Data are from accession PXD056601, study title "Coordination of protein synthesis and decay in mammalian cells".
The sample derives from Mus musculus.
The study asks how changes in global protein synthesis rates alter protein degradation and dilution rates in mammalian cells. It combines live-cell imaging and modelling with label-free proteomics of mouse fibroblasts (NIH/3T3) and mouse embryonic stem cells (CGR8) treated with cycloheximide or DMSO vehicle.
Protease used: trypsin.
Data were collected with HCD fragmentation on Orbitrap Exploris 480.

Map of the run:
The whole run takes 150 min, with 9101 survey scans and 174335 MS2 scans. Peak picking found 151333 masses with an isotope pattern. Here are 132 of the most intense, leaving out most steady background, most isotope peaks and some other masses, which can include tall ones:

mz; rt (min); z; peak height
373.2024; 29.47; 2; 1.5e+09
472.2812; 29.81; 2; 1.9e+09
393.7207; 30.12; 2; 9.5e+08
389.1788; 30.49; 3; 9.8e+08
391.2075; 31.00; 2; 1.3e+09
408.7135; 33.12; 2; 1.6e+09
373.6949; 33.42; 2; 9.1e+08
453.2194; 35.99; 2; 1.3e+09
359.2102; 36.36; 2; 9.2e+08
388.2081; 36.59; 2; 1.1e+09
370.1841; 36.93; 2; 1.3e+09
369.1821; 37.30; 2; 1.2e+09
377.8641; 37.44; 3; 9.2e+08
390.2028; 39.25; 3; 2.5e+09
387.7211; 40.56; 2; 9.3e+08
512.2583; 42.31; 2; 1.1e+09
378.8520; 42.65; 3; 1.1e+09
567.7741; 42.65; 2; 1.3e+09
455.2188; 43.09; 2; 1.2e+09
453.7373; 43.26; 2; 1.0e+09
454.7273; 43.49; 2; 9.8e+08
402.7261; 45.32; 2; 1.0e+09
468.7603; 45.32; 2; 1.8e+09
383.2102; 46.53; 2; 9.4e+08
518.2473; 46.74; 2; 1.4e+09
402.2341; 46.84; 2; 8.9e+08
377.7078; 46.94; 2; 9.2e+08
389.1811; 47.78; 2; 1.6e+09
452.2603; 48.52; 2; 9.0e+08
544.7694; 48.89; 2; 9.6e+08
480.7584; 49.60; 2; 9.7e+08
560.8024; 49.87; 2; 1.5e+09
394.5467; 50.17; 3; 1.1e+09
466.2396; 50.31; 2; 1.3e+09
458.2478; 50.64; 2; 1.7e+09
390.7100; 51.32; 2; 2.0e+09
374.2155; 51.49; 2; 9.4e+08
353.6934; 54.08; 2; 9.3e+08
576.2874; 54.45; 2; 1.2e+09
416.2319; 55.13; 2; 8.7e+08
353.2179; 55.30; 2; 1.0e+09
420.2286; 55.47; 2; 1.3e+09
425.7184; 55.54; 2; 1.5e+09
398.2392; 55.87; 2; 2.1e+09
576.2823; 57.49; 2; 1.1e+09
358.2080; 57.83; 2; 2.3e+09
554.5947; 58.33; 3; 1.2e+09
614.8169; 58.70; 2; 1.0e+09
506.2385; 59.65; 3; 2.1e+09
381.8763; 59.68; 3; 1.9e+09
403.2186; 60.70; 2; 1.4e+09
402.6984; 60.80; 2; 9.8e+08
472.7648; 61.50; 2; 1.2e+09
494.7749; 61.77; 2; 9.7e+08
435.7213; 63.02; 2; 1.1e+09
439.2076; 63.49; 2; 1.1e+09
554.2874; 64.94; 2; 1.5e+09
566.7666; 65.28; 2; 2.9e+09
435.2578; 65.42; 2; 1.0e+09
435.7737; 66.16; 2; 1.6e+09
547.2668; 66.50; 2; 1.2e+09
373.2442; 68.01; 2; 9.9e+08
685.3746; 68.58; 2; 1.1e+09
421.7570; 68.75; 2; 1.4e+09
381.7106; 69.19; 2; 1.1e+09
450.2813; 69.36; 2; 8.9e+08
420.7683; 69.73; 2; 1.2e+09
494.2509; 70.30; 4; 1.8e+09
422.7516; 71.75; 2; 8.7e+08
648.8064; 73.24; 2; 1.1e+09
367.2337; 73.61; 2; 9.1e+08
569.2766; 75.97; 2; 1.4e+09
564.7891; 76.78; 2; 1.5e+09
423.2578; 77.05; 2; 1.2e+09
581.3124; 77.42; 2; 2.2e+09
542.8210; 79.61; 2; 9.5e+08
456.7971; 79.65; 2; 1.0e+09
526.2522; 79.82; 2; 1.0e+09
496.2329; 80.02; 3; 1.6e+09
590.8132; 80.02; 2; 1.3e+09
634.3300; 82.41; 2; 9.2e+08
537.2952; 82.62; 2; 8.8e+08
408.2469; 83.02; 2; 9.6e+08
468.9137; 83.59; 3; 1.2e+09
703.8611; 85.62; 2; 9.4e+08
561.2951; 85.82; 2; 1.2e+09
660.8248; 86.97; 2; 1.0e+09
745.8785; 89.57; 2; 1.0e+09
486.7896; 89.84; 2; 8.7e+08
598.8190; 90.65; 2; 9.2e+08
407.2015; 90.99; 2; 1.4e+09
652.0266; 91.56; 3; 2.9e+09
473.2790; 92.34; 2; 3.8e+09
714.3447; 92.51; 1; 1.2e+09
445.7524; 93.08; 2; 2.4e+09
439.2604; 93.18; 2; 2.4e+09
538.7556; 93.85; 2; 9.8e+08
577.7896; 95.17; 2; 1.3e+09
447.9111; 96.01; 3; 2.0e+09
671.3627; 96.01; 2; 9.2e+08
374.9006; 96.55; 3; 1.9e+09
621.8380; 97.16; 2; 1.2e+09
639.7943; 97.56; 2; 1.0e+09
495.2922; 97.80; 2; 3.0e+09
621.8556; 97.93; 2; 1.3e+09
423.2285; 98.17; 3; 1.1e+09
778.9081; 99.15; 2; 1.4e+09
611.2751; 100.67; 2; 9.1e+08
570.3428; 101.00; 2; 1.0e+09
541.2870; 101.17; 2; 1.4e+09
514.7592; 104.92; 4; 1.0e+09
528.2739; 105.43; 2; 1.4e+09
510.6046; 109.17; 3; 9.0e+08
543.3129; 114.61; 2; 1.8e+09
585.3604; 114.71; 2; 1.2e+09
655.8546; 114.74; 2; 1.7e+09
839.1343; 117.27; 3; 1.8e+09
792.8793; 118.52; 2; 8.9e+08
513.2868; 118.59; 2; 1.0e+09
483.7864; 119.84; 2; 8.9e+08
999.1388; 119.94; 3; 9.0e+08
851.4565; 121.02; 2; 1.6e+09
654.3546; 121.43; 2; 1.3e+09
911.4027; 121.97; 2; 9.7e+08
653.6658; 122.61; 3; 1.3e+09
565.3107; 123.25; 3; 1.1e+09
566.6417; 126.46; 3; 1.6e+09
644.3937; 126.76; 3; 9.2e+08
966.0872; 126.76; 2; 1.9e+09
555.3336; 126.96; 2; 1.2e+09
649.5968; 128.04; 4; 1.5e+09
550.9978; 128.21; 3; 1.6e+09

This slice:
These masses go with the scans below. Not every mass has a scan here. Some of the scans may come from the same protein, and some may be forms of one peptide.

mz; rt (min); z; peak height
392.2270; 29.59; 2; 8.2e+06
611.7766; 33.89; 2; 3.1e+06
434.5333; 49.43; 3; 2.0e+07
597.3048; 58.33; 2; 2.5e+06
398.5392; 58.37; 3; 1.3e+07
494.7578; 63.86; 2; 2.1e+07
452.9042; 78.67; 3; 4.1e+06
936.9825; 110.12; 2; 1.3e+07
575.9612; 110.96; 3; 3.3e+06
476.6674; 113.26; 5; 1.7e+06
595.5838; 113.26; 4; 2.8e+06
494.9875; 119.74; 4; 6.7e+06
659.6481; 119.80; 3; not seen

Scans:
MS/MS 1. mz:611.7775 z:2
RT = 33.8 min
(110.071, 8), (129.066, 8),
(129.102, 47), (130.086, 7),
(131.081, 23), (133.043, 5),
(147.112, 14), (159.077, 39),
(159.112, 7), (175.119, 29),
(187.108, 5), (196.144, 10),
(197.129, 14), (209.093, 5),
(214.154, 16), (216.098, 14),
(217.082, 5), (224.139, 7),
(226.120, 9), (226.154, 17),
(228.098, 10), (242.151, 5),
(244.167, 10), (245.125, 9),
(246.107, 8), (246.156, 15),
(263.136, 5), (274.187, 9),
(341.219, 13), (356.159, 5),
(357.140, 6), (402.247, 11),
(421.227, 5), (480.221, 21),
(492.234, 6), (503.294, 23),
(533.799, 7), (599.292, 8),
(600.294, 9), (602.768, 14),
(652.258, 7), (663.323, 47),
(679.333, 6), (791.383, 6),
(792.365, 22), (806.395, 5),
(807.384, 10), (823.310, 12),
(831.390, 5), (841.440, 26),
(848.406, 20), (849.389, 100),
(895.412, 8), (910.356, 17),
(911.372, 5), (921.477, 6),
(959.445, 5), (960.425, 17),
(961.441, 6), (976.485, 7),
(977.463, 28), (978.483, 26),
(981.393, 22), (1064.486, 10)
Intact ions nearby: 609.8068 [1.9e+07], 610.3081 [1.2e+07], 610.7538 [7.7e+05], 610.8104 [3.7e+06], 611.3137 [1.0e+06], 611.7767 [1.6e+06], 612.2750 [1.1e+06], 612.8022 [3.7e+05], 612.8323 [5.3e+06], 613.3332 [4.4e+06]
Assignments: 147.112: y1 | 492.234: y4 | 652.258: y5 | 823.310: y7 | 910.356: y8 | 981.393: y9 | 242.151: b2 | 129.102: y1-H2O | 130.086: y1-NH3 | 224.139: b2-H2O | 214.154: a2 | 602.768: precursor-H2O++ | 133.043: Imm-C(cam)
Peptide matches:
  QLASGNC[Carbamidomethyl]SEEK: 90%
Source protein: RING finger protein 214 (Rnf214, Q8BFU3)

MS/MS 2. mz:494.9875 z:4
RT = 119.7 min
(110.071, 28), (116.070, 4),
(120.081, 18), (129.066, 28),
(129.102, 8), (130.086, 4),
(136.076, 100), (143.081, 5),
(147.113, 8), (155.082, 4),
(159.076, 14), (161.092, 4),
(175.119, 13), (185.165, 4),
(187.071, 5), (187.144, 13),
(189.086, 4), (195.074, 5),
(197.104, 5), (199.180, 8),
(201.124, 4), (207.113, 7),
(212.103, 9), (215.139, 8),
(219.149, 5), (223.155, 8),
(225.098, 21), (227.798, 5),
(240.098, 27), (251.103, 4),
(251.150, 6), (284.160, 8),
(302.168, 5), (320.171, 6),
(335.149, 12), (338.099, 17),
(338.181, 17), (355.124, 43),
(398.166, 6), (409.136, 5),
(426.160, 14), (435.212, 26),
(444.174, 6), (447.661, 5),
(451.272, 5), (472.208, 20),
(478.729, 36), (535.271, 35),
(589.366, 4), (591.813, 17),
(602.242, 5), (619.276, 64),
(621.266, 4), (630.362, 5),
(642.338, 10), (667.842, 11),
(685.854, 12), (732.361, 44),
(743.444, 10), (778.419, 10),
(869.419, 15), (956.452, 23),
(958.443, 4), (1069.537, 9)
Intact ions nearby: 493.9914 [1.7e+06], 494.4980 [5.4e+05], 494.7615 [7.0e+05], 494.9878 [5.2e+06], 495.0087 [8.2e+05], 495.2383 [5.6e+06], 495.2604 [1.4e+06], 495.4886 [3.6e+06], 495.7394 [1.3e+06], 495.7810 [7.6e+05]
Assignments: 175.119: y1 | 335.149: y2 | 472.208: y3 | 619.276: y4 | 732.361: y5 | 869.419: y6 | 435.212: y6++ | 956.452: y7 | 478.729: y7++ | 1069.537: y8 | 535.271: y8++ | 591.813: y9++ | 642.338: y10++ | 685.854: y11++ | 444.174: b4 | 240.098: b2-H2O | 355.124: b3-H2O | 426.160: b4-H2O | 159.076: DA-CO internal | 161.092: ST-CO internal | 187.071: DA internal | 187.144: TL-CO internal | 189.086: ST internal | 197.104: SH-CO internal | 201.124: LS internal | 215.139: TL internal | 223.155: HI-CO internal | 225.098: SH internal | 251.103: YS internal | 251.150: HI internal | 284.160: STL-H2O internal | 302.168: STL internal | 320.171: LSH-H2O internal | 338.181: LSH internal | 110.071: Imm-H | 120.081: Imm-F | 136.076: Imm-Y
Peptide matches:
  EQDAYSTLLSHIFHC[Carbamidomethyl]R: 99%
Source protein: GDH/6PGL endoplasmic bifunctional protein (H6pd, Q8CFX1)

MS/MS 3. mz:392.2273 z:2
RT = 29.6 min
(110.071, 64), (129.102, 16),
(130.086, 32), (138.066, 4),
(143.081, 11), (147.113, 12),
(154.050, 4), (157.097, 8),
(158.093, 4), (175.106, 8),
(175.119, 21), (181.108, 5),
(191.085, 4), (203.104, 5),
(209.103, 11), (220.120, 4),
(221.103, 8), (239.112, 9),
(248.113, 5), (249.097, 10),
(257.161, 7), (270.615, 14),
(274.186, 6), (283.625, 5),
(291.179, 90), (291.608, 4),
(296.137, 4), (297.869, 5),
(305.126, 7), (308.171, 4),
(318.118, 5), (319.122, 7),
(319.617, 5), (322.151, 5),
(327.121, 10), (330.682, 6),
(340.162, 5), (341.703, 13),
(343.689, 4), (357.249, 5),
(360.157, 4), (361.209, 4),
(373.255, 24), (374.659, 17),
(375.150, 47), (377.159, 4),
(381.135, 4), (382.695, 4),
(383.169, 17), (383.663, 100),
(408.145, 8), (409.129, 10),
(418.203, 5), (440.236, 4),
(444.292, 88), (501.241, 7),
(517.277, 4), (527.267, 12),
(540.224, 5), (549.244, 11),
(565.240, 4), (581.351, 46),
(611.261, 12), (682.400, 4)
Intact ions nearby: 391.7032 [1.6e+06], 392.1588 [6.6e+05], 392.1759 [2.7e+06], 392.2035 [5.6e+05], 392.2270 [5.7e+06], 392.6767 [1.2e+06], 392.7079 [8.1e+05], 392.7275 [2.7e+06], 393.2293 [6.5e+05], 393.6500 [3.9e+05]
Assignments: 175.119: y1 | 274.186: y2 | 373.255: y3 | 444.292: y4 | 581.351: y5 | 291.179: y5++ | 682.400: y6 | 341.703: y6++ | 203.104: b2 | 340.162: b3 | 158.093: y1-NH3 | 257.161: y2-NH3 | 322.151: b3-H2O | 175.106: a2 | 181.108: HA-CO internal | 209.103: HA internal | 221.103: TH-H2O internal | 239.112: TH internal | 308.171: HAV internal | 110.071: Imm-H
Peptide matches:
  TTHAVVR: 99%
Source protein: Adenosine deaminase (Ada, P03958)

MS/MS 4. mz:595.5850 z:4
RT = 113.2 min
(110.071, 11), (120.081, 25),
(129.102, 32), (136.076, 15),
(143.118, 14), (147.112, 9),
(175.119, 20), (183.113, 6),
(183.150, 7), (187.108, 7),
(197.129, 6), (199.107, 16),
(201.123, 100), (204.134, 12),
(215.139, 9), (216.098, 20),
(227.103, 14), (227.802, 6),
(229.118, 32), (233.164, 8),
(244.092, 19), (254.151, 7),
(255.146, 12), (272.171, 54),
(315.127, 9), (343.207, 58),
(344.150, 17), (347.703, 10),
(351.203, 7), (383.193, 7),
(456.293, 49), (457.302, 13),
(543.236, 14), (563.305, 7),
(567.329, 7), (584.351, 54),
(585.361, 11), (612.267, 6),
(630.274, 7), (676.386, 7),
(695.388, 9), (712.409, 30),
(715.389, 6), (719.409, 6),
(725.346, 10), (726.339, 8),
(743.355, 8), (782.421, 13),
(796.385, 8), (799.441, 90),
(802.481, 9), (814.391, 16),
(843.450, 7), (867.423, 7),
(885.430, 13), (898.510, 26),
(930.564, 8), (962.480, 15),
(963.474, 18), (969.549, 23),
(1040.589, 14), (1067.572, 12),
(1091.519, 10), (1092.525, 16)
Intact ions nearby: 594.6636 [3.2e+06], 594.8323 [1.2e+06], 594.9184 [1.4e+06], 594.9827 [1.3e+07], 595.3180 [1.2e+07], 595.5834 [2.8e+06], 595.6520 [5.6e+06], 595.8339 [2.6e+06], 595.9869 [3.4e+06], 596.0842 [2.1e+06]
Assignments: 147.112: y1 | 204.134: y2 | 351.203: y3 | 1067.572: y9 | 229.118: b2 | 715.389: b6 | 129.102: y1-H2O | 187.108: y2-NH3 | 201.123: a2 | 244.092: DGA internal | 110.071: Imm-H | 120.081: Imm-F | 136.076: Imm-Y
Peptide matches:
  VELHVHLDGAIKPETILYFGK: 90%
Source protein: Adenosine deaminase (Ada, P03958)
Apparently also in the isolation window: DLDQASLAAVSQQLAPR (3+, m/z 594.98): 175.119: y1 | 272.171: y2 | 343.207: y3 | 456.293: y4 | 584.351: y5 | 630.274: b6 | 712.409: y6 | 743.355: b7 | 799.441: y7 | 814.391: b8 | 885.430: b9 | 898.510: y8 | 969.549: y9 | 1040.589: y10

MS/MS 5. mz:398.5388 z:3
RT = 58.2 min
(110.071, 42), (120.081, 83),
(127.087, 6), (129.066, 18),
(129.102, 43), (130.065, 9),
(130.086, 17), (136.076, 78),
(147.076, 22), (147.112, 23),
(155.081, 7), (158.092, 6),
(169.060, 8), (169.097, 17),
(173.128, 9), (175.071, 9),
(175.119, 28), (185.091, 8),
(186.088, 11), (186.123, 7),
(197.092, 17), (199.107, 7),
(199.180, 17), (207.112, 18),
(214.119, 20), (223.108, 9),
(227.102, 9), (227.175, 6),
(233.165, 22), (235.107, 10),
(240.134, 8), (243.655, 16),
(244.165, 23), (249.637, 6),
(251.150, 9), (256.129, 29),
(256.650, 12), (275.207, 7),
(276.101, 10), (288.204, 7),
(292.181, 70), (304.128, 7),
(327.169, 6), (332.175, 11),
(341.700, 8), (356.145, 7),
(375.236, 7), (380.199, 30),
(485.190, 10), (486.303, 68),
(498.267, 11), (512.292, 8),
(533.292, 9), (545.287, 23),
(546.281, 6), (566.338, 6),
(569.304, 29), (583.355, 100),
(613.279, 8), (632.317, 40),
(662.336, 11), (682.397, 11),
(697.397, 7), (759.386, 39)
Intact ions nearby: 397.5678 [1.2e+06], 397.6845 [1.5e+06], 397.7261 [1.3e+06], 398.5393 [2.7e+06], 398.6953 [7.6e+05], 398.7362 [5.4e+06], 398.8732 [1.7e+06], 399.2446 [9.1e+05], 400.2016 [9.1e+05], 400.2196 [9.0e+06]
Assignments: 147.112: y1 | 275.207: y2 | 533.292: y4 | 662.336: y5 | 759.386: y6 | 380.199: y6++ | 175.071: b2 | 129.102: y1-H2O | 130.086: y1-NH3 | 304.128: b3-H2O | 147.076: a2 | 356.145: PEE internal | 485.190: PEEE internal | 613.279: PEEEK internal | 120.081: Imm-F
Peptide matches:
  SSFLPEEEKK: 99%
Source protein: Adenosine deaminase (Ada, P03958)

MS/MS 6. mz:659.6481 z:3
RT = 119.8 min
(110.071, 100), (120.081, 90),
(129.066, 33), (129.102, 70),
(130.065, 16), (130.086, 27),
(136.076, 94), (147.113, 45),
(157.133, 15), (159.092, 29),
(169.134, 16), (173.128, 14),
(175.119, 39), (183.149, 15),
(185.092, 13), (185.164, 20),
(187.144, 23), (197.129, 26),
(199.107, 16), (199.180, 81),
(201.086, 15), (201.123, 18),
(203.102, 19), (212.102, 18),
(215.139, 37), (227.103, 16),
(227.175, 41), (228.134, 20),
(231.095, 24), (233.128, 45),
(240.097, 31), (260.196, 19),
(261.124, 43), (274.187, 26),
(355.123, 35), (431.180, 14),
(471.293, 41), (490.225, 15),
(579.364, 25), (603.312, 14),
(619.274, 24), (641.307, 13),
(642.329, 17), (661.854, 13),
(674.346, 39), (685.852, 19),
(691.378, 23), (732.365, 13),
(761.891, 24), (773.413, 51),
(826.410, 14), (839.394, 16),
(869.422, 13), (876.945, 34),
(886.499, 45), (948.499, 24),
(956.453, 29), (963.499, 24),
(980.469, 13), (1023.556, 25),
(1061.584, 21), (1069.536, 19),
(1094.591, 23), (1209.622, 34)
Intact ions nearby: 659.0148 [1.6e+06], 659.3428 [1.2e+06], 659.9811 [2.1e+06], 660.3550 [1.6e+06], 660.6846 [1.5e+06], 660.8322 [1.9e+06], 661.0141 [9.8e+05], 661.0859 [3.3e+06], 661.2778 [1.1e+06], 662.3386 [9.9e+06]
Same neutral mass as scan 2, in a different charge state and at about the same time. The peaks in common include that scan's y1, y4, y5, y6, y7, y8, y10++ and y11++.
Assignments: 175.119: y1 | 619.274: y4 | 732.365: y5 | 869.422: y6 | 956.453: y7 | 1069.536: y8 | 642.329: y10++ | 685.852: y11++ | 240.097: b2-H2O | 355.123: b3-H2O | 110.071: Imm-H | 120.081: Imm-F | 136.076: Imm-Y
Peptide matches:
  EQDAYSTLLSHIFHC[Carbamidomethyl]R: 99%
Source protein: GDH/6PGL endoplasmic bifunctional protein (H6pd, Q8CFX1)
Apparently also in the isolation window: ILTEAEIDAHLVALAERD (3+, m/z 660.35): 227.175: b2 | 490.225: y4 | 603.312: y5 | 674.346: y6 | 773.413: y7 | 886.499: y8 | 1023.556: y9 | 1094.591: y10 | 1209.622: y11

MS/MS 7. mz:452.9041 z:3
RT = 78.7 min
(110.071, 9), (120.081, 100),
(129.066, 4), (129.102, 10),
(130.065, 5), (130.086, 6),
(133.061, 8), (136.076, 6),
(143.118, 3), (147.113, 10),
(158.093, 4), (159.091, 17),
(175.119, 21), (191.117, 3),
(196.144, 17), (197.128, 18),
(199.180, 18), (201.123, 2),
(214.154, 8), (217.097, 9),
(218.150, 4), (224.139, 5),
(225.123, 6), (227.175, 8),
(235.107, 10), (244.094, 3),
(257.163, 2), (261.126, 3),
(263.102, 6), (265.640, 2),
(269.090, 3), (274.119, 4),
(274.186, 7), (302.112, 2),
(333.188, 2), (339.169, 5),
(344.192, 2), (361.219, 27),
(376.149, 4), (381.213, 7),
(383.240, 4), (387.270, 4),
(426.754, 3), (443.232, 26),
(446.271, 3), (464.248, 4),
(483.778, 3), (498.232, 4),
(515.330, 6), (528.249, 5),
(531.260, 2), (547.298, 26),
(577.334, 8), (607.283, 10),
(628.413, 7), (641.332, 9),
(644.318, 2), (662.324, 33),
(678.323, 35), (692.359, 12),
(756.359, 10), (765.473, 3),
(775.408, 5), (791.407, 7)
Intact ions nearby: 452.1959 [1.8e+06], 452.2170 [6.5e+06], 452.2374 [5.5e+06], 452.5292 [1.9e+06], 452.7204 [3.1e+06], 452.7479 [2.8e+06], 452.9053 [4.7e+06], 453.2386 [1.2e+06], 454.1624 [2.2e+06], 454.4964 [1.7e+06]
Assignments: 175.119: y1 | 274.186: y2 | 387.270: y3 | 515.330: y4 | 628.413: y5 | 765.473: y6 | 383.240: y6++ | 426.754: y7++ | 483.778: y8++ | 244.094: b2 | 158.093: y1-NH3 | 257.163: y2-NH3 | 110.071: Imm-H | 120.081: Imm-F
Peptide matches:
  DQFNSHIQLVR: 99%
Source protein: RING finger protein 214 (Rnf214, Q8BFU3)
Apparently also in the isolation window: QLDWSVR (2+, m/z 452.24): 361.219: y3 | 547.298: y4 | 662.324: y5 | 775.408: y6

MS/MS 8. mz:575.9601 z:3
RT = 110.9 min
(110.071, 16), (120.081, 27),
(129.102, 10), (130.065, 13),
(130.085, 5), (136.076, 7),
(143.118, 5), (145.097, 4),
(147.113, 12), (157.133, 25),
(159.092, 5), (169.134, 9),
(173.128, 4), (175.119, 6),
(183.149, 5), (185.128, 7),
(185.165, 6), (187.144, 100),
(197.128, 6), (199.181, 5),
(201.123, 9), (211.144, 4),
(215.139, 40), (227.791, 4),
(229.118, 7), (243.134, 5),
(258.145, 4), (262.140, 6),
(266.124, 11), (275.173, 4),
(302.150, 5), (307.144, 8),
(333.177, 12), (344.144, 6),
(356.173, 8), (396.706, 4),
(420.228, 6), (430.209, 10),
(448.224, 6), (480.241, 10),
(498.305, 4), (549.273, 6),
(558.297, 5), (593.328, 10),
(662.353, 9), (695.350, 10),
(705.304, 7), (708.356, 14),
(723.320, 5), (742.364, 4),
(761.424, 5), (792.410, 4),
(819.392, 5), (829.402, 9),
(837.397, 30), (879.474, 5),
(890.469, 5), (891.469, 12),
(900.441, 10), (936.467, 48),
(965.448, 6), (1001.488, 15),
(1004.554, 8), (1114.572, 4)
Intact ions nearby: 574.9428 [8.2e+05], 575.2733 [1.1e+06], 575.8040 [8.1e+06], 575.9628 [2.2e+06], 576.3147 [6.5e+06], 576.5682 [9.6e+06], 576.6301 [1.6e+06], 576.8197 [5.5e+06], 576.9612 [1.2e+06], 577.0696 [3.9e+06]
Assignments: 147.113: y1 | 307.144: y2 | 420.228: y3 | 549.273: y4 | 662.353: y5 | 761.424: y6 | 890.469: y7 | 266.124: b2 | 723.320: b6 | 965.448: b8 | 129.102: y1-H2O | 130.085: y1-NH3 | 705.304: b6-H2O | 110.071: Imm-H | 159.092: Imm-W
Peptide matches:
  HQPSWSLEVLELC[Carbamidomethyl]K: 99%
Source protein: Adenosine deaminase (Ada, P03958)
Apparently also in the isolation window: TLVEDLFADK (2+, m/z 575.80): 215.139: b2 | 262.140: y2 | 333.177: y3 | 593.328: y5 | 708.356: y6 | 837.397: y7 | 936.467: y8

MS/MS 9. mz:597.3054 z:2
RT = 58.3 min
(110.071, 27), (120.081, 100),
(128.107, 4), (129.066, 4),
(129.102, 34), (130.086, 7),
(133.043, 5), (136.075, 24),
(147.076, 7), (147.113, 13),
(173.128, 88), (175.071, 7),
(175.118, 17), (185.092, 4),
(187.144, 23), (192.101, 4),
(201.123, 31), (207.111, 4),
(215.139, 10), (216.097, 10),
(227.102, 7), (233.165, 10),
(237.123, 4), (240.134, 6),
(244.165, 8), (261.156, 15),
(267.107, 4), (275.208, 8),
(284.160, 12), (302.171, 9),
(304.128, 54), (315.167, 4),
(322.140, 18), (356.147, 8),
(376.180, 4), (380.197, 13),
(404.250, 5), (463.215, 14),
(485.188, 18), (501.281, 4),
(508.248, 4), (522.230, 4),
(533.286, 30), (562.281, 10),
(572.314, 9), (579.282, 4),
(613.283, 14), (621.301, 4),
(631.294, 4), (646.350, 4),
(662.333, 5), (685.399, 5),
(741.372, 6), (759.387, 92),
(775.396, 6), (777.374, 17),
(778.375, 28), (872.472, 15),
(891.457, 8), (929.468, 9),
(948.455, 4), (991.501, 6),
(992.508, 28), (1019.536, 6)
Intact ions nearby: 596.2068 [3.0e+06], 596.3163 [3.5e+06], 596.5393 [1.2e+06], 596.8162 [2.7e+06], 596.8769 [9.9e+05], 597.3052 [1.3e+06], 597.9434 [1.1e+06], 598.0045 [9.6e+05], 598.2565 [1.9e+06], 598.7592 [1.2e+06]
Same neutral mass as scan 5, at another charge and at about the same time. The peaks in common include scan 5's b2, y1, y2, y5, y6 and y6++.
Assignments: 147.113: y1 | 275.208: y2 | 404.250: y3 | 662.333: y5 | 759.387: y6 | 380.197: y6++ | 872.472: y7 | 1019.536: y8 | 175.071: b2 | 322.140: b3 | 129.102: y1-H2O | 130.086: y1-NH3 | 741.372: y6-H2O | 304.128: b3-H2O | 147.076: a2 | 356.147: PEE internal | 485.188: PEEE internal | 613.283: PEEEK internal | 120.081: Imm-F
Peptide matches:
  SSFLPEEEKK: 99%
Source protein: Adenosine deaminase (Ada, P03958)
Apparently also in the isolation window: TVTISQVSDNK (2+, m/z 596.32): 201.123: b2 | 261.156: y2 | 302.171: b3 | 376.180: y3 | 463.215: y4 | 562.281: y5 | 777.374: y7 | 991.501: y9

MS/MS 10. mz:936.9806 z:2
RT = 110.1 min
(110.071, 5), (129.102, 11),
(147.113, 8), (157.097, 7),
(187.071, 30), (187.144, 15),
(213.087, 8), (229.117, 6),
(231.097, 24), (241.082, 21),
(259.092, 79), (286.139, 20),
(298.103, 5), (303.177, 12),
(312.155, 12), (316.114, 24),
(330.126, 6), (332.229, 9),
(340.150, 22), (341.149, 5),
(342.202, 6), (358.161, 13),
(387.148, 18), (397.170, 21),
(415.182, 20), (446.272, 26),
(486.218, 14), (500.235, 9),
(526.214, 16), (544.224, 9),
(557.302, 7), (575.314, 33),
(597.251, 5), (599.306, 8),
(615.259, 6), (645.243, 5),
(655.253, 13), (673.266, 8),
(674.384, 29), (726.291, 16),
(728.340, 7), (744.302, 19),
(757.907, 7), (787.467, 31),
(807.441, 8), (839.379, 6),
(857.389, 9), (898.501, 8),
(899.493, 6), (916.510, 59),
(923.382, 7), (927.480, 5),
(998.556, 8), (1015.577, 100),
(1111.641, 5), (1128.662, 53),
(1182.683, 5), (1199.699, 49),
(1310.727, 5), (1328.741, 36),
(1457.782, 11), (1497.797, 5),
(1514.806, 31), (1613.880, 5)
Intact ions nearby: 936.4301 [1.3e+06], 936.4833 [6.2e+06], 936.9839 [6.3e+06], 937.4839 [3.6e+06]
Assignments: 147.113: y1 | 332.229: y3 | 446.272: y4 | 575.314: y5 | 674.384: y6 | 787.467: y7 | 916.510: y8 | 1015.577: y9 | 1128.662: y10 | 1199.699: y11 | 1328.741: y12 | 1457.782: y13 | 1514.806: y14 | 757.907: y14++ | 1613.880: y15 | 807.441: y15++ | 259.092: b2 | 358.161: b3 | 415.182: b4 | 544.224: b5 | 673.266: b6 | 744.302: b7 | 857.389: b8 | 129.102: y1-H2O | 557.302: y5-H2O | 898.501: y8-H2O | 998.556: y9-NH3 | 1111.641: y10-NH3 | 1310.727: y12-H2O | 241.082: b2-H2O | 340.150: b3-H2O | 397.170: b4-H2O | 526.214: b5-H2O | 655.253: b6-H2O | 726.291: b7-H2O | 839.379: b8-H2O | 231.097: a2 | 927.480: precursor-H2O++ | 157.097: VG internal | 187.071: GE internal | 229.117: EV internal | 286.139: EVG internal | 298.103: GEE-H2O internal | 316.114: GEE internal | 342.202: IVE internal | 387.148: GEEA internal
Peptide matches:
  EEVGEEAIVELVENGKK via the M+1 peak: 90%
Source protein: Myosin-9 (Myh9, Q8VDD5)

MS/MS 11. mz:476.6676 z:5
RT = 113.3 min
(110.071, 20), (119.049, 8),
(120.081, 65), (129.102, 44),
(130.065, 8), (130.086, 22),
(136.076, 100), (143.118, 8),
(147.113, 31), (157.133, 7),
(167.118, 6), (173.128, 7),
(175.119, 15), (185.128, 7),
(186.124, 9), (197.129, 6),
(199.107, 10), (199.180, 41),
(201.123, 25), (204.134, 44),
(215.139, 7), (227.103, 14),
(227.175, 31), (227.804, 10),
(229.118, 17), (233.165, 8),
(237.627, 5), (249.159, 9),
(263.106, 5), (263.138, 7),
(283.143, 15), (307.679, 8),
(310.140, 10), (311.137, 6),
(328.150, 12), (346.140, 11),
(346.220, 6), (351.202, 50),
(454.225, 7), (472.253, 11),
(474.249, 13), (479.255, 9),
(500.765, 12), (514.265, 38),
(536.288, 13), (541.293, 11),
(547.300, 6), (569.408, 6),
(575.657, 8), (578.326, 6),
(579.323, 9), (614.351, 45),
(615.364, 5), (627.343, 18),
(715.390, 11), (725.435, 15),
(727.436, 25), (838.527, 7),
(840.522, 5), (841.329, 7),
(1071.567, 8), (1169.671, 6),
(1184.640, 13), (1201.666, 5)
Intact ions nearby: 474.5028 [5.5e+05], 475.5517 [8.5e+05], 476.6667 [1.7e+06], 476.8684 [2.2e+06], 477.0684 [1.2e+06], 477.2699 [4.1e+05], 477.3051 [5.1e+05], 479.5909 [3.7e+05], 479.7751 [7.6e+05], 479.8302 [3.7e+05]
Same neutral mass as scan 4, in a different charge state and at about the same time. Shared peaks include that scan's b2, b6, y1, y2 and y3.
Assignments: 147.113: y1 | 204.134: y2 | 351.202: y3 | 514.265: y4 | 627.343: y5 | 229.118: b2 | 479.255: b4 | 578.326: b5 | 715.390: b6 | 472.253: b8++ | 500.765: b9++ | 1071.567: b10 | 536.288: b10++ | 1184.640: b11 | 547.300: b15+++ | 129.102: y1-H2O | 130.086: y1-NH3 | 186.124: y2-H2O | 201.123: a2 | 157.133: AI-CO internal | 185.128: AI internal | 197.129: TI-H2O internal | 199.107: PE-CO internal | 199.180: IL-CO internal | 215.139: TI internal | 227.103: PE internal | 227.175: IL internal | 283.143: YF-CO internal | 310.140: PET-H2O internal | 311.137: YF internal | 328.150: PET internal | 110.071: Imm-H | 120.081: Imm-F | 136.076: Imm-Y
Peptide matches:
  VELHVHLDGAIKPETILYFGK: 99%
Source protein: Adenosine deaminase (Ada, P03958)

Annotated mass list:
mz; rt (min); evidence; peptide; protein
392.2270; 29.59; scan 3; TTHAVVR; Ada
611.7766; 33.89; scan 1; QLASGNC[Carbamidomethyl]SEEK; Rnf214
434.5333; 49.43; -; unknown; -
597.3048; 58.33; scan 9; SSFLPEEEKK; Ada
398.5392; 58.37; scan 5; SSFLPEEEKK; Ada
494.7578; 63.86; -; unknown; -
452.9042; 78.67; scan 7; DQFNSHIQLVR; Rnf214
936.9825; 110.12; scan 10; EEVGEEAIVELVENGKK via the M+1 peak; Myh9
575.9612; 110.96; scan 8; HQPSWSLEVLELC[Carbamidomethyl]K; Ada
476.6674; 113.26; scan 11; VELHVHLDGAIKPETILYFGK; Ada
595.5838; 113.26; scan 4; VELHVHLDGAIKPETILYFGK; Ada
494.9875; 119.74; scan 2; EQDAYSTLLSHIFHC[Carbamidomethyl]R; H6pd
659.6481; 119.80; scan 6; EQDAYSTLLSHIFHC[Carbamidomethyl]R; H6pd

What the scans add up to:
- Scans 1 and 7: 2 peptides of RING finger protein 214 (Rnf214, Q8BFU3). These scans cover residues 143-153 and 413-423 of its 668 residues.
- Scans 3, 4, 5, 8, 9 and 11: 4 peptides of Adenosine deaminase (Ada, P03958). These scans cover residues 12-32, 157-170, 276-282 and 332-341 of its 352 residues.